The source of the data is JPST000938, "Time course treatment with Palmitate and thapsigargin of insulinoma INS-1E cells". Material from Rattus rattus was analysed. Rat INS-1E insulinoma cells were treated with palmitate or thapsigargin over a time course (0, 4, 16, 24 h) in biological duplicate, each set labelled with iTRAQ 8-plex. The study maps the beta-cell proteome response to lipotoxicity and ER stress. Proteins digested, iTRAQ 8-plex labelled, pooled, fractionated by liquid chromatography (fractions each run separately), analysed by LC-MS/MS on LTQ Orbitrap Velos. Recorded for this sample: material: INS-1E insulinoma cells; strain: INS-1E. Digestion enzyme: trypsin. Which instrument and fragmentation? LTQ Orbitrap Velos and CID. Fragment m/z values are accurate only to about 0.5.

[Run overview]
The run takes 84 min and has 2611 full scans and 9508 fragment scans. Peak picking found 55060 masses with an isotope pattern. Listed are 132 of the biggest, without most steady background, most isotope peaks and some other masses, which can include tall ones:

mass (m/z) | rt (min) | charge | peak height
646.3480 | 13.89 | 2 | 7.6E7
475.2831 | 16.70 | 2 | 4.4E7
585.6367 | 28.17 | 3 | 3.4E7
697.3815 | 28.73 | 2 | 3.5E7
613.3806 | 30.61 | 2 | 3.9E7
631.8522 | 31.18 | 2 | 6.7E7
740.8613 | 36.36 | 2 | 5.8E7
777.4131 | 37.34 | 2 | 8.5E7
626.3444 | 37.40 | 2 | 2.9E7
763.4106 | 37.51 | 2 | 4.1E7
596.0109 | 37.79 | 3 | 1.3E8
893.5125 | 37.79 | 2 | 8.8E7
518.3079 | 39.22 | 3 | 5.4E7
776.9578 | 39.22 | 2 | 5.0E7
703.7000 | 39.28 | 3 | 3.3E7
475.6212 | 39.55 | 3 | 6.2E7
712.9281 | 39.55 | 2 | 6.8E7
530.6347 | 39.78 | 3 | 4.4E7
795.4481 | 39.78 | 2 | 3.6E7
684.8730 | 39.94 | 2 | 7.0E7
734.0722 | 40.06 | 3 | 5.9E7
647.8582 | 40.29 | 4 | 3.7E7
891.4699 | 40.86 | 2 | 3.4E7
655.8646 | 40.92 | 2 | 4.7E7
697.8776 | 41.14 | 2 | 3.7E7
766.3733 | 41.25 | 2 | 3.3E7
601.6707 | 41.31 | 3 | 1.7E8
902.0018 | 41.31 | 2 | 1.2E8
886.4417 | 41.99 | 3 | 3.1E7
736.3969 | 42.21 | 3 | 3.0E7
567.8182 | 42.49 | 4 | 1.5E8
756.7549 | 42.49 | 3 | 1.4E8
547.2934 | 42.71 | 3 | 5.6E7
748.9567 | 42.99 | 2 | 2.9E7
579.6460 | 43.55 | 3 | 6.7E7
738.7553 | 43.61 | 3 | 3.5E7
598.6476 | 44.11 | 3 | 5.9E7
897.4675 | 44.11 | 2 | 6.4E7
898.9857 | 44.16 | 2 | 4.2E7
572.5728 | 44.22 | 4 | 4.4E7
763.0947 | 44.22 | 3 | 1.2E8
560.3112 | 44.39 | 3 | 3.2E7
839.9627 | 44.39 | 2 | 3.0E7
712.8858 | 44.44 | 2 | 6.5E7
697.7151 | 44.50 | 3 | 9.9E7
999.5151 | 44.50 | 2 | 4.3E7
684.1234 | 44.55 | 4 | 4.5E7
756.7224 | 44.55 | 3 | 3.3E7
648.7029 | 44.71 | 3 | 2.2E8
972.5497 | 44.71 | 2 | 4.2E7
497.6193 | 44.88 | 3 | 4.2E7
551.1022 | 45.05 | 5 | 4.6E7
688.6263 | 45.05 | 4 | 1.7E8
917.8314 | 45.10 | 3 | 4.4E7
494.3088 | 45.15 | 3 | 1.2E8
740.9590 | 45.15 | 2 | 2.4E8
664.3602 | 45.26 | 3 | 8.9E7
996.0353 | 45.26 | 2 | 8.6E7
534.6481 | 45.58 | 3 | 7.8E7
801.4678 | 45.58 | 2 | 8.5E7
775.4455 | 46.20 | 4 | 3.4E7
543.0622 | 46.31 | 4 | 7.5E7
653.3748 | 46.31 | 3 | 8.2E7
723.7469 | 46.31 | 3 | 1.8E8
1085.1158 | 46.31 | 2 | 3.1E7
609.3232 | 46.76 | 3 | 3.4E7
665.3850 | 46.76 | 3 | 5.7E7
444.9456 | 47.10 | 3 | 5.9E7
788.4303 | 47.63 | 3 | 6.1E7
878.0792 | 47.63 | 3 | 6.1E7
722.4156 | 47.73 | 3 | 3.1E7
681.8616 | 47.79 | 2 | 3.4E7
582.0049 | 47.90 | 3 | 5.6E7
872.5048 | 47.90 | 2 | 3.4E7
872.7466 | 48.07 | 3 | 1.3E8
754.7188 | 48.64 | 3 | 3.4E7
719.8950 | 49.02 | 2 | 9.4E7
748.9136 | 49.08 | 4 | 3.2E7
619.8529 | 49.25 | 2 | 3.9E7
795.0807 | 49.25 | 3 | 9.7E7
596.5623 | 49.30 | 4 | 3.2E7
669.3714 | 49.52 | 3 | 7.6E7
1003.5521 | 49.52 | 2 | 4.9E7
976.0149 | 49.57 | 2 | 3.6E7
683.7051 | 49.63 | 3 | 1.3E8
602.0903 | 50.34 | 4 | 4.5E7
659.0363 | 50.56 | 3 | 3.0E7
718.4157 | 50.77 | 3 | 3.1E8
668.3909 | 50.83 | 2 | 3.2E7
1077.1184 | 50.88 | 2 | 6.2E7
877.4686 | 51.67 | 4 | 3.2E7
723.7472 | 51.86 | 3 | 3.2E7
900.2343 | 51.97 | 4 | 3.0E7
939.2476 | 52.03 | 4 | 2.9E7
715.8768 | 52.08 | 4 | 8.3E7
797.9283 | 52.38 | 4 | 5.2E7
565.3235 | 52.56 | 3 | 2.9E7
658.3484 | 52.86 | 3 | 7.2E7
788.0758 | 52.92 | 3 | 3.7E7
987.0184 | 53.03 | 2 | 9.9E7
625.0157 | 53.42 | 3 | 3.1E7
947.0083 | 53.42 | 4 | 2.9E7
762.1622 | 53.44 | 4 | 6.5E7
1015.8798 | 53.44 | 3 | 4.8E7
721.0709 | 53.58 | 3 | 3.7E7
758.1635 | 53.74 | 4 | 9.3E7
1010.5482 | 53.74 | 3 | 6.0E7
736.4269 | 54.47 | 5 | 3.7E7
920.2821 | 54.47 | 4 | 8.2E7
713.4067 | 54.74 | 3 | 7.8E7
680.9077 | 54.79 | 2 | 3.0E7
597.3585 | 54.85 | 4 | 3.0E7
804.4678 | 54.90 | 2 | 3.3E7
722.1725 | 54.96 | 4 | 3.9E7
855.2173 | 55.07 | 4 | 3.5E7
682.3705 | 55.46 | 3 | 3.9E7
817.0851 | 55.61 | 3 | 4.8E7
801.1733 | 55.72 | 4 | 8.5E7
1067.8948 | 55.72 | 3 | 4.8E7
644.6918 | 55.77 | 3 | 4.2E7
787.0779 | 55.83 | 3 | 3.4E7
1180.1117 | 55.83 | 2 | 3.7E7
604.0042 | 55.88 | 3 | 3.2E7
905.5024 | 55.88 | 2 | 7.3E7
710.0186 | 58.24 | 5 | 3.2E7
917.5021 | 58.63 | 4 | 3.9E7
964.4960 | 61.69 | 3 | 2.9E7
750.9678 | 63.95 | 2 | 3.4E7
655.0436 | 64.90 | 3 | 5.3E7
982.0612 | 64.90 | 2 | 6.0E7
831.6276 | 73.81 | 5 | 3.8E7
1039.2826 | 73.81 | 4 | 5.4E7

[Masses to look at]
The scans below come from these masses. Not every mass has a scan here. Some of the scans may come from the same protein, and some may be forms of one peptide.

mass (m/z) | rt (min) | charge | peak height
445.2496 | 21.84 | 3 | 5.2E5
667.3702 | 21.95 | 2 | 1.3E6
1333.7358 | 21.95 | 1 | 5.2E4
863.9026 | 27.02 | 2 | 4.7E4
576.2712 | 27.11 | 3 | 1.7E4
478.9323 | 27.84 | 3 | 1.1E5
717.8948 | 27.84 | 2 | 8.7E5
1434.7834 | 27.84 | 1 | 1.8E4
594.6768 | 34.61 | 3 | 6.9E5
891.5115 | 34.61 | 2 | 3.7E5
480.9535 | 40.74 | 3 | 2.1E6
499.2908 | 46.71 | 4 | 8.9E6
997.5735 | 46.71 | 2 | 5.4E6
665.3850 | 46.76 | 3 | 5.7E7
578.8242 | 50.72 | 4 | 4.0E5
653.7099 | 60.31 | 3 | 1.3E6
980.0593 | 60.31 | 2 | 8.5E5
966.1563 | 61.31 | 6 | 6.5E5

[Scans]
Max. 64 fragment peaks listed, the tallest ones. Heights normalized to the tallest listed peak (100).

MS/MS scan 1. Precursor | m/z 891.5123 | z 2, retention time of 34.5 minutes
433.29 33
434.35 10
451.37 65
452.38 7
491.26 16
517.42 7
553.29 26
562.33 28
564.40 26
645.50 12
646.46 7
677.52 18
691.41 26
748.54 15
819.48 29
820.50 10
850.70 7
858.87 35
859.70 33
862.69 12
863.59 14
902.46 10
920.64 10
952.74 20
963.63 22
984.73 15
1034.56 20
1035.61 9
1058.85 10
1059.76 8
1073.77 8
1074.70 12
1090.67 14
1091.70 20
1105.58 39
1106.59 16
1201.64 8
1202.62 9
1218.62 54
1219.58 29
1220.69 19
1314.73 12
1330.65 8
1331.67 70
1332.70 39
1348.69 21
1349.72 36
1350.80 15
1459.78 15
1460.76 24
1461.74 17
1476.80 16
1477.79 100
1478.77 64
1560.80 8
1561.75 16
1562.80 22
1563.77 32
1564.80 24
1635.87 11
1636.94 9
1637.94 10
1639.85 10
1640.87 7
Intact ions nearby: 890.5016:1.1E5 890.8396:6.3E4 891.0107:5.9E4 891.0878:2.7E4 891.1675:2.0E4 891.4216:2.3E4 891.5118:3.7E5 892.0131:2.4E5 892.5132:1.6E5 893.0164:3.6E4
Ranking:
* (itraq8)-QEEQTNALLK(itraq8), probability 99%
From: Spectrin repeat containing nuclear envelope protein 1 (Syne1, A0ABK0LBQ4, Rattus norvegicus)
Ion assignments:
ion	m/z
b1	433.29
y1	451.37
y1+i	452.38
b2	562.33
y2	564.40
y3	677.52
b3	691.41
y4	748.54
b4	819.48
b4+i	820.50
y5	862.69
b5-H2O	902.46
y6	963.63
b6	1034.56
b6+i	1035.61
y7-NH3	1074.70
y7	1091.70
b7	1105.58
b7+i	1106.59
b8-NH3	1201.64
b8	1218.62
b8+i	1219.58
y8	1220.69
b9-NH3	1314.73
b9	1331.67
b9+i	1332.70
y9	1349.72
y9+i	1350.80

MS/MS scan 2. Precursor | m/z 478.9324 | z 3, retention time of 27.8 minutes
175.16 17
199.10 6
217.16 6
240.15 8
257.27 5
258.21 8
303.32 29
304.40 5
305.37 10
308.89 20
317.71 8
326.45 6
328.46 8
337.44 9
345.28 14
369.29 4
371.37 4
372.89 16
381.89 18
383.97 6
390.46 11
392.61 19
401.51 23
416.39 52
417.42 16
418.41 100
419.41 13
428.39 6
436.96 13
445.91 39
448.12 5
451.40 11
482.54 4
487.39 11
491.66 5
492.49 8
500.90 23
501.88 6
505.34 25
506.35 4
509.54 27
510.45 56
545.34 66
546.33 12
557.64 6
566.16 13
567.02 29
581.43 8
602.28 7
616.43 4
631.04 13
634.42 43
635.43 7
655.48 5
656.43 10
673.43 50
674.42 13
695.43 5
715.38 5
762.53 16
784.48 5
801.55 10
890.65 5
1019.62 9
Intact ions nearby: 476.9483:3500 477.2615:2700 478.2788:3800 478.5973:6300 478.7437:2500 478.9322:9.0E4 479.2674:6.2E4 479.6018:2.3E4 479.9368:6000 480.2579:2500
Ranking:
* (itraq8)-LSEQQELQR, probability 99%
From: Spectrin repeat containing nuclear envelope protein 1 (Syne1, A0ABK0LBQ4, Rattus norvegicus)
Ion assignments:
ion	m/z
y1	175.16
y2	303.32
y5^2	337.44
b4-H2O^2	372.89
b4^2	381.89
a1	390.46
y6^2	401.51
y3	416.39
y3+i	417.42
b1	418.41
b1+i	419.41
b5-H2O^2	436.96
b5^2	445.91
b2-H2O	487.39
b2	505.34
b2+i	506.35
y8^2	509.54
b6^2	510.45
y4	545.34
y4+i	546.33
b7^2	567.02
b3-H2O	616.43
b8^2	631.04
b3	634.42
b3+i	635.43
y5-NH3	656.43
y5	673.43
y5+i	674.42
b4	762.53
y6-NH3	784.48
y6	801.55
b5	890.65
b6	1019.62

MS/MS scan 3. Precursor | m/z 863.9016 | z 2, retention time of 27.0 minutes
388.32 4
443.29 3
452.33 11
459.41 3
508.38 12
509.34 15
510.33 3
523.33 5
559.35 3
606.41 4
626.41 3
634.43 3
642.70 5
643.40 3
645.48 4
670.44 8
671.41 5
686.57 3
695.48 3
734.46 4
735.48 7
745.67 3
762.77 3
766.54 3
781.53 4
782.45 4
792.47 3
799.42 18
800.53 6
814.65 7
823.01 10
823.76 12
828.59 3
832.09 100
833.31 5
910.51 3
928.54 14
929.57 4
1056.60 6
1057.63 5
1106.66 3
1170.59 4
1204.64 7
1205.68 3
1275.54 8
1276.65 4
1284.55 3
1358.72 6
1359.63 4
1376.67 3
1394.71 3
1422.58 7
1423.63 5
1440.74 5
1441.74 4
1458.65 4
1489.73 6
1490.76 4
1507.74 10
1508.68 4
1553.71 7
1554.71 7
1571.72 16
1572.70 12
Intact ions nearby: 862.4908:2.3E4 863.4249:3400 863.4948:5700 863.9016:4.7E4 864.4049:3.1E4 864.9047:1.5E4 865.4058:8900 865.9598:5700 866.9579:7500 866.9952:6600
Ranking:
* (itraq8)-M(ox)AFEEQNNSSLH, probability 99%
From: Zinc finger protein 821 (Zfp821, A0A8I6AJR5, Rattus norvegicus)
Ion assignments:
ion	m/z
y4	443.29
b1	452.33
b2	523.33
b3	670.44
y7 or b4	799.42
b5 or y8	928.54
b6	1056.60
b7	1170.59
y10	1204.64
y10+i	1205.68
y11	1275.54
y11+i	1276.65
b8	1284.55
b10-H2O	1440.74
b10	1458.65
b11-H2O	1553.71
b11	1571.72
b11+i	1572.70

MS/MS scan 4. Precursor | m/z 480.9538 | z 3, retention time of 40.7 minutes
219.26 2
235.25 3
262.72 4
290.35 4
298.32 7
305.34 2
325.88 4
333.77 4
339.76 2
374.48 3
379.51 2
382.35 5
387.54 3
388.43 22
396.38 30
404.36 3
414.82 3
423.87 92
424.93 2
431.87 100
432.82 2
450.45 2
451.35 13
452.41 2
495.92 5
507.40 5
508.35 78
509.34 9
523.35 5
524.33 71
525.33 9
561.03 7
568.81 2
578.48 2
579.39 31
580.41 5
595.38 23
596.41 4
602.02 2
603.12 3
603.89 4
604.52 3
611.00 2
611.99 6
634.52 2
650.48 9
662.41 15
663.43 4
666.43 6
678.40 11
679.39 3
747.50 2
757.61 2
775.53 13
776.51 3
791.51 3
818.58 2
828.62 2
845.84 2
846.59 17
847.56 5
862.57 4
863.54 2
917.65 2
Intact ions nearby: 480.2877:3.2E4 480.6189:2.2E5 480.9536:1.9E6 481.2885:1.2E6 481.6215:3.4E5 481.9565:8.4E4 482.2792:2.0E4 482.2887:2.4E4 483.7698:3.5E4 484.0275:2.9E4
Ranking:
* (itraq8)-SDRQAAGK(itraq8), probability 80%
From: H/ACA ribonucleoprotein complex non-core subunit NAF1 (Naf1, Q52KK4, Rattus norvegicus), if the peptide is right
Ion assignments:
ion	m/z
y4^2	325.88
b4^2	396.38
b5^2	431.87
y1	451.35
y1+i	452.41
b7^2	495.92
b2	507.40
y2	508.35
y2+i	509.34
y3	579.39
y3+i	580.41
y4	650.48
b4	791.51
b5	862.57
b5+i	863.54

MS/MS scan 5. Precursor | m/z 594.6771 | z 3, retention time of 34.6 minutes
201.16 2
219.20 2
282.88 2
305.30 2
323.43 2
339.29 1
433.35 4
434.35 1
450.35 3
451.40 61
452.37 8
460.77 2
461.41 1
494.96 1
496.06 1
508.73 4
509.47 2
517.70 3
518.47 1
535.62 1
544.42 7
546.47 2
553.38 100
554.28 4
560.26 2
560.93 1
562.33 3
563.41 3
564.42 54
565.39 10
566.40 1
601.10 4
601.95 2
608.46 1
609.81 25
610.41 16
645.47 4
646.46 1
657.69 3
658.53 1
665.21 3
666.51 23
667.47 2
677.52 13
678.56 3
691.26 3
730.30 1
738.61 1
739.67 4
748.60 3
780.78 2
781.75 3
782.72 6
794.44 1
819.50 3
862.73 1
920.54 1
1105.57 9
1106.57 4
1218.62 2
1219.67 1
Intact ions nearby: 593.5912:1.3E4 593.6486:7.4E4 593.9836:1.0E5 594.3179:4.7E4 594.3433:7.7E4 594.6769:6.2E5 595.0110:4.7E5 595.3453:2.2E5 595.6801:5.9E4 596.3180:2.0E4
The same neutral mass as scan 1, at another charge and at about the same time. The peaks in common include scan 1's b3, b4, b7, b8, y1, y2, y3 and y4.
Ranking:
* (itraq8)-QEEQTNALLK(itraq8), probability 99%
From: Spectrin repeat containing nuclear envelope protein 1 (Syne1, A0ABK0LBQ4, Rattus norvegicus)
Ion assignments:
ion	m/z
y1	451.40
y1+i	452.37
b6-H2O^2	508.73
b7^2	553.38
b2	562.33
y2	564.42
y2+i	565.39
b8-H2O^2	601.10
b8^2	609.81
b9^2 or y9-H2O^2	666.51
y3	677.52
y3+i	678.56
b3	691.26
y4	748.60
b4	819.50
b5	920.54
b7	1105.57
b7+i	1106.57
b8	1218.62
b8+i	1219.67

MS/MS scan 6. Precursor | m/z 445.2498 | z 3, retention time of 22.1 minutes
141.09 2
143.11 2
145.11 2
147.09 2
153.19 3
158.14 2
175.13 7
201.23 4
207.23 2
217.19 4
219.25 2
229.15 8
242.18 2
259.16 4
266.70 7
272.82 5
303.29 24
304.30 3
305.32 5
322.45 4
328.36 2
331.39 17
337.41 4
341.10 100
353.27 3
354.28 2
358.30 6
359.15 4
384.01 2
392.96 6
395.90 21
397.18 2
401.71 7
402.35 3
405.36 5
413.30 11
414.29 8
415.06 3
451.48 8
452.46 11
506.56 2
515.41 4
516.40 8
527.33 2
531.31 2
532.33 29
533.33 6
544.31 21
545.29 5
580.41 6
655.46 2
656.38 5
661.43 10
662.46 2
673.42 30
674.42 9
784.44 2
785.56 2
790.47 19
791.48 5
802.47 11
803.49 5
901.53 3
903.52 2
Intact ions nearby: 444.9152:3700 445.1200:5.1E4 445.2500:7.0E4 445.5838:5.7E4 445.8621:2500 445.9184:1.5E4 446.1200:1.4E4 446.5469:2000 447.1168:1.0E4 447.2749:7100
Ranking:
* (itraq8)-QVEELQQR, probability 99%
From: PYM homolog 1, exon junction complex associated factor (Pym1, A0ABK0LHF8, Rattus norvegicus)
Ion assignments:
ion	m/z
y1	175.13
y4^2	272.82
y2	303.29
b3^2	331.39
y5^2	337.41
b4^2	395.90
y6^2	401.71
a1	405.36
y3-H2O	413.30
y7^2	451.48
b5^2	452.46
b6^2	516.40
y4-NH3	527.33
b2	532.33
b2+i	533.33
y4	544.31
y4+i	545.29
b7^2	580.41
y5-NH3	656.38
b3	661.43
b3+i	662.46
y5	673.42
y5+i	674.42
y6-H2O	784.44
b4	790.47
b4+i	791.48
y6	802.47
y6+i	803.49
y7	901.53
b5	903.52

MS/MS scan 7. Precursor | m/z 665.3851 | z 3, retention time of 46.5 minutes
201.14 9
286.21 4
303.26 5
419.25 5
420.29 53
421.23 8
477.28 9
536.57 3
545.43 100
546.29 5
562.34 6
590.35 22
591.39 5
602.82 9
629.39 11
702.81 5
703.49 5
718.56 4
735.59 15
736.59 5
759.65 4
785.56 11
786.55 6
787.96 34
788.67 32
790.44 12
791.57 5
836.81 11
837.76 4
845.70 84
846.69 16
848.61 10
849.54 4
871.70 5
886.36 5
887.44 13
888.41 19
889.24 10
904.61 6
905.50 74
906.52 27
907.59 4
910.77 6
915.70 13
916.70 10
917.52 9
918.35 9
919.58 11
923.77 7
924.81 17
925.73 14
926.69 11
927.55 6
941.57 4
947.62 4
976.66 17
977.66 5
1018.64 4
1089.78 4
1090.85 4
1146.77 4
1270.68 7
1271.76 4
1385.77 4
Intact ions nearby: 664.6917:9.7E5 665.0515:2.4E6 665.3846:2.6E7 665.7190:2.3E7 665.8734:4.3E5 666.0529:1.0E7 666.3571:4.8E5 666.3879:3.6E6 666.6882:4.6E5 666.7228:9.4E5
Ranking:
* (itraq8)-DGLAEDLGALK(itraq8)QR, probability 99%
From: Peripherin (Prph, P21807, Rattus norvegicus)
Ion assignments:
ion	m/z
y2-NH3	286.21
y2	303.26
b1	420.29
b1+i	421.23
b2	477.28
y7^2	545.43
a3	562.34
b3	590.35
b3+i	591.39
y8^2	602.82
y3-NH3	718.56
y3	735.59
y3+i	736.59
y11^2	759.65
y12^2	787.96
b5	790.44
b5+i	791.57
y4	848.61
y4+i	849.54
b6-H2O	887.44
b6	905.50
b6+i	906.52
b12^2	910.77
y5	919.58
y6	976.66
y6+i	977.66
b7	1018.64
y7	1089.78
y7+i	1090.85
b9	1146.77

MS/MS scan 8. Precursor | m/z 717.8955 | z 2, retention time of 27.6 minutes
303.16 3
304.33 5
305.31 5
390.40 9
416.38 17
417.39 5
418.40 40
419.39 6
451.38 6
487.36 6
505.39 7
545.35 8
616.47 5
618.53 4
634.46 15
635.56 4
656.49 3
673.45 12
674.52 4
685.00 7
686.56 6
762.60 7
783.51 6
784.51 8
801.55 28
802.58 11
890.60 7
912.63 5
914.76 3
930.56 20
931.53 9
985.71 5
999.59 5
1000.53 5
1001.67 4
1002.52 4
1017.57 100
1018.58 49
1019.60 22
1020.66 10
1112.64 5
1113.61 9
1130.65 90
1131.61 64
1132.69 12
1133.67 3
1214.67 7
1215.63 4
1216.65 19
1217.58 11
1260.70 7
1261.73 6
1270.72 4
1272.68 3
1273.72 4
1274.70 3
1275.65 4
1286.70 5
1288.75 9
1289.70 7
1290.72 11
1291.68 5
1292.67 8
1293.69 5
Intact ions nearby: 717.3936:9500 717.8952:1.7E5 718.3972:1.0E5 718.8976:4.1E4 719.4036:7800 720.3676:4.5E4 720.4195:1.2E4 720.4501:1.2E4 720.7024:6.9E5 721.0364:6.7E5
The same neutral mass as scan 2, at another charge and at about the same time. Shared peaks include scan 2's b3, b4, b5, y2, y3, y4, y5 and y6.
Ranking:
* (itraq8)-LSEQQELQR, probability 99%
From: Spectrin repeat containing nuclear envelope protein 1 (Syne1, A0ABK0LBQ4, Rattus norvegicus)
Ion assignments:
ion	m/z
y2	303.16
a1	390.40
y3	416.38
y3+i	417.39
b1	418.40
b1+i	419.39
b2-H2O	487.36
b2	505.39
y4	545.35
b3-H2O	616.47
b3	634.46
b3+i	635.56
y5-NH3	656.49
y5	673.45
y5+i	674.52
b4	762.60
y6-H2O	783.51
y6-NH3	784.51
y6	801.55
y6+i	802.58
b5	890.60
y7-H2O	912.63
y7	930.56
y7+i	931.53
y8-H2O	999.59
y8-NH3	1000.53
y8	1017.57
y8+i	1018.58
b8	1260.70
b8+i	1261.73

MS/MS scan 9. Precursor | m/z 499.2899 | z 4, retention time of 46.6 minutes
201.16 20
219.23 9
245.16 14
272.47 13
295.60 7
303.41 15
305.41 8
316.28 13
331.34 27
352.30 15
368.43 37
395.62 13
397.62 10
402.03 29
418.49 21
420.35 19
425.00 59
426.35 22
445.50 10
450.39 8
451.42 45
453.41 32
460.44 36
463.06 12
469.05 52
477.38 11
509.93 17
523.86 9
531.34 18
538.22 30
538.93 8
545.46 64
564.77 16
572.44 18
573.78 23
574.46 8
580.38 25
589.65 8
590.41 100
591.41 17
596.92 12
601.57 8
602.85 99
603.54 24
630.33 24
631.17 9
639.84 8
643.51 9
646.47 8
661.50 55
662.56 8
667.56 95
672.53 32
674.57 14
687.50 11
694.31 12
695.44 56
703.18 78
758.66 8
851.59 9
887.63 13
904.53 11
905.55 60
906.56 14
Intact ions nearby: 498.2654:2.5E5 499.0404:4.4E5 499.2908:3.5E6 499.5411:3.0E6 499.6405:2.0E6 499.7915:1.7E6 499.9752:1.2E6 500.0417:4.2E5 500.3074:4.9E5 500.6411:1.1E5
The same neutral mass as scan 7, in a different charge state and at about the same time. Shared peaks include that scan's b1, b2, b3, b6, y2, y7^2 and y8^2.
Ranking:
* (itraq8)-DGLAEDLGALK(itraq8)QR, probability 99%
From: Peripherin (Prph, P21807, Rattus norvegicus)
Ion assignments:
ion	m/z
b3^2	295.60
y2	303.41
y3^2	368.43
b1	420.35
y4^2	425.00
b6^2	453.41
y5^2	460.44
y10^3	469.05
b2	477.38
b7^2	509.93
y7^2	545.46
b3-H2O	572.44
b9^2	573.78
b3	590.41
b3+i	591.41
y8^2	602.85
b10^2	630.33
b4-H2O	643.51
b4	661.50
b4+i	662.56
y9^2	667.56
y10^2	703.18
b6	905.55
b6+i	906.56

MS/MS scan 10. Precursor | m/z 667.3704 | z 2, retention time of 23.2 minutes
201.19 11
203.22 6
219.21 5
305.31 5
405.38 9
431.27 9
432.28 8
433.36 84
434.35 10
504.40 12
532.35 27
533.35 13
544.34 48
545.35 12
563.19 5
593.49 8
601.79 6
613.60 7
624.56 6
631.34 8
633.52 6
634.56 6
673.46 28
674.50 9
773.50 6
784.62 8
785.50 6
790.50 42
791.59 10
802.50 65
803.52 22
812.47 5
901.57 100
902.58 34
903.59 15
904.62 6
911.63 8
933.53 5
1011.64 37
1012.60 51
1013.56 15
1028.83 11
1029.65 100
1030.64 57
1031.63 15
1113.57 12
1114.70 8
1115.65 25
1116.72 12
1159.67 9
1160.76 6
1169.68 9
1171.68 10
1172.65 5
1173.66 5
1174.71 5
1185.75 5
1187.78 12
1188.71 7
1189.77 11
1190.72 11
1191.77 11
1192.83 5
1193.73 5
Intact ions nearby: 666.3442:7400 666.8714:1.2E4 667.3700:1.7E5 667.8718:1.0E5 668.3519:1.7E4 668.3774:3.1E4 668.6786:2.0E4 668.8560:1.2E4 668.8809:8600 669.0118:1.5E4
Same neutral mass as scan 6, at another charge. The peaks in common include scan 6's b2, b4, b5, y4, y5, y6 and y7.
Ranking:
* (itraq8)-QVEELQQR, probability 99%
From: PYM homolog 1, exon junction complex associated factor (Pym1, A0ABK0LHF8, Rattus norvegicus)
Ion assignments:
ion	m/z
a1	405.38
y3	431.27
b1	433.36
b1+i	434.35
a2	504.40
b2	532.35
b2+i	533.35
y4	544.34
y4+i	545.35
a3	633.52
y5	673.46
y5+i	674.50
b4-NH3	773.50
b4	790.50
b4+i	791.59
y6	802.50
y6+i	803.52
y7	901.57
y7+i	902.58
b5	903.59
b5+i	904.62
b7	1159.67
b7+i	1160.76

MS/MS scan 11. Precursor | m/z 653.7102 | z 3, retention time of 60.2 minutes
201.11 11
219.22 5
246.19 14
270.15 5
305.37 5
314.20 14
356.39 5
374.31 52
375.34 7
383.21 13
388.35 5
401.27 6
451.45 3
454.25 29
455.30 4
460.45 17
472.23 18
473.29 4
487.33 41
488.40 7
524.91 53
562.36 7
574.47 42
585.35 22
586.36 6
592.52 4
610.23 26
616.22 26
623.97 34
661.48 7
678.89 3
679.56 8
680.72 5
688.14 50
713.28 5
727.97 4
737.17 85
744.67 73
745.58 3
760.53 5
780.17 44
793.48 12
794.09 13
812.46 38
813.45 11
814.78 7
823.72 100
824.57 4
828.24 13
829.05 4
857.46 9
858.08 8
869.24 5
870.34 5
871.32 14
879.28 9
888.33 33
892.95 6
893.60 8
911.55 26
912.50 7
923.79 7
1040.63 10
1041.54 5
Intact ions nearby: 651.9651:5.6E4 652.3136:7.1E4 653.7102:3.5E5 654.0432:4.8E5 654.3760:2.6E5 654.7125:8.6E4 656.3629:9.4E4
Ranking:
* (ac)-AAESALQVVEK(itraq8)LQAR, probability 99%
From: Elongin-A (Eloa, Q63187, Rattus norvegicus)
Ion assignments:
ion	m/z
b4^2	201.11
y2	246.19
b3	314.20
y3	374.31
y3+i	375.34
b4-H2O	383.21
b4	401.27
b5-H2O	454.25
b5-H2O+i	455.30
y5^2	460.45
b5	472.23
b5+i	473.29
y4	487.33
y4+i	488.40
y6^2	524.91
y7^2	574.47
b6	585.35
b6+i	586.36
y14^3	616.22
y8^2	623.97
y9^2	688.14
b7	713.28
b11-H2O^2	727.97
b11^2	737.17
y10^2	744.67
y11^2	780.17
b12^2	793.48
b8	812.46
b8+i	813.45
y12^2	823.72
b13^2	857.46
y13-H2O^2	879.28
y13^2	888.33
b9	911.55
b9+i	912.50
y14^2	923.79
b10	1040.63
b10+i	1041.54

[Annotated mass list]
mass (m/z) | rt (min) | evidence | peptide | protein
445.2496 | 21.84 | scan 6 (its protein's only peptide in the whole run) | (itraq8)-QVEELQQR | Pym1 (rests on one peptide)
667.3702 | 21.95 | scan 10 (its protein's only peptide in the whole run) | (itraq8)-QVEELQQR | Pym1 (rests on one peptide)
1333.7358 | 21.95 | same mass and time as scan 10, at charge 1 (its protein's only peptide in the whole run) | (itraq8)-QVEELQQR | Pym1 (rests on one peptide)
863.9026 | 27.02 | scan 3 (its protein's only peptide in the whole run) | (itraq8)-M(ox)AFEEQNNSSLH | Zfp821 (rests on one peptide)
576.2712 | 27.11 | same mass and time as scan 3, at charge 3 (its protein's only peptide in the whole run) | (itraq8)-M(ox)AFEEQNNSSLH | Zfp821 (rests on one peptide)
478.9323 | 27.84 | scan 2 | (itraq8)-LSEQQELQR | Syne1
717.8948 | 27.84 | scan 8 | (itraq8)-LSEQQELQR | Syne1
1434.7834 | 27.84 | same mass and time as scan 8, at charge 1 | (itraq8)-LSEQQELQR | Syne1
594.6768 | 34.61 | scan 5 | (itraq8)-QEEQTNALLK(itraq8) | Syne1
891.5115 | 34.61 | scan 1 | (itraq8)-QEEQTNALLK(itraq8) | Syne1
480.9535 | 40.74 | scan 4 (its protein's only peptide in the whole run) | (itraq8)-SDRQAAGK(itraq8) (uncertain) | Naf1, if the peptide is right (rests on one peptide)
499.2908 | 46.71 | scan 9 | (itraq8)-DGLAEDLGALK(itraq8)QR | Prph
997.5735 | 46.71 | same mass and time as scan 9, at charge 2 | (itraq8)-DGLAEDLGALK(itraq8)QR | Prph
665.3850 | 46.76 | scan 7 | (itraq8)-DGLAEDLGALK(itraq8)QR | Prph
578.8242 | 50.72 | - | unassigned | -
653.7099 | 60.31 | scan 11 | (ac)-AAESALQVVEK(itraq8)LQAR | Eloa
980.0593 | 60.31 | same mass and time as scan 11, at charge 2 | (ac)-AAESALQVVEK(itraq8)LQAR | Eloa
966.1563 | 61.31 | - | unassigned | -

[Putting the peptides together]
- Scans 1, 2, 5 and 8: 2 peptides of Spectrin repeat containing nuclear envelope protein 1 (Syne1, A0ABK0LBQ4, Rattus norvegicus). These scans cover residues 7246-7255 and 7914-7922 of its 8717 residues.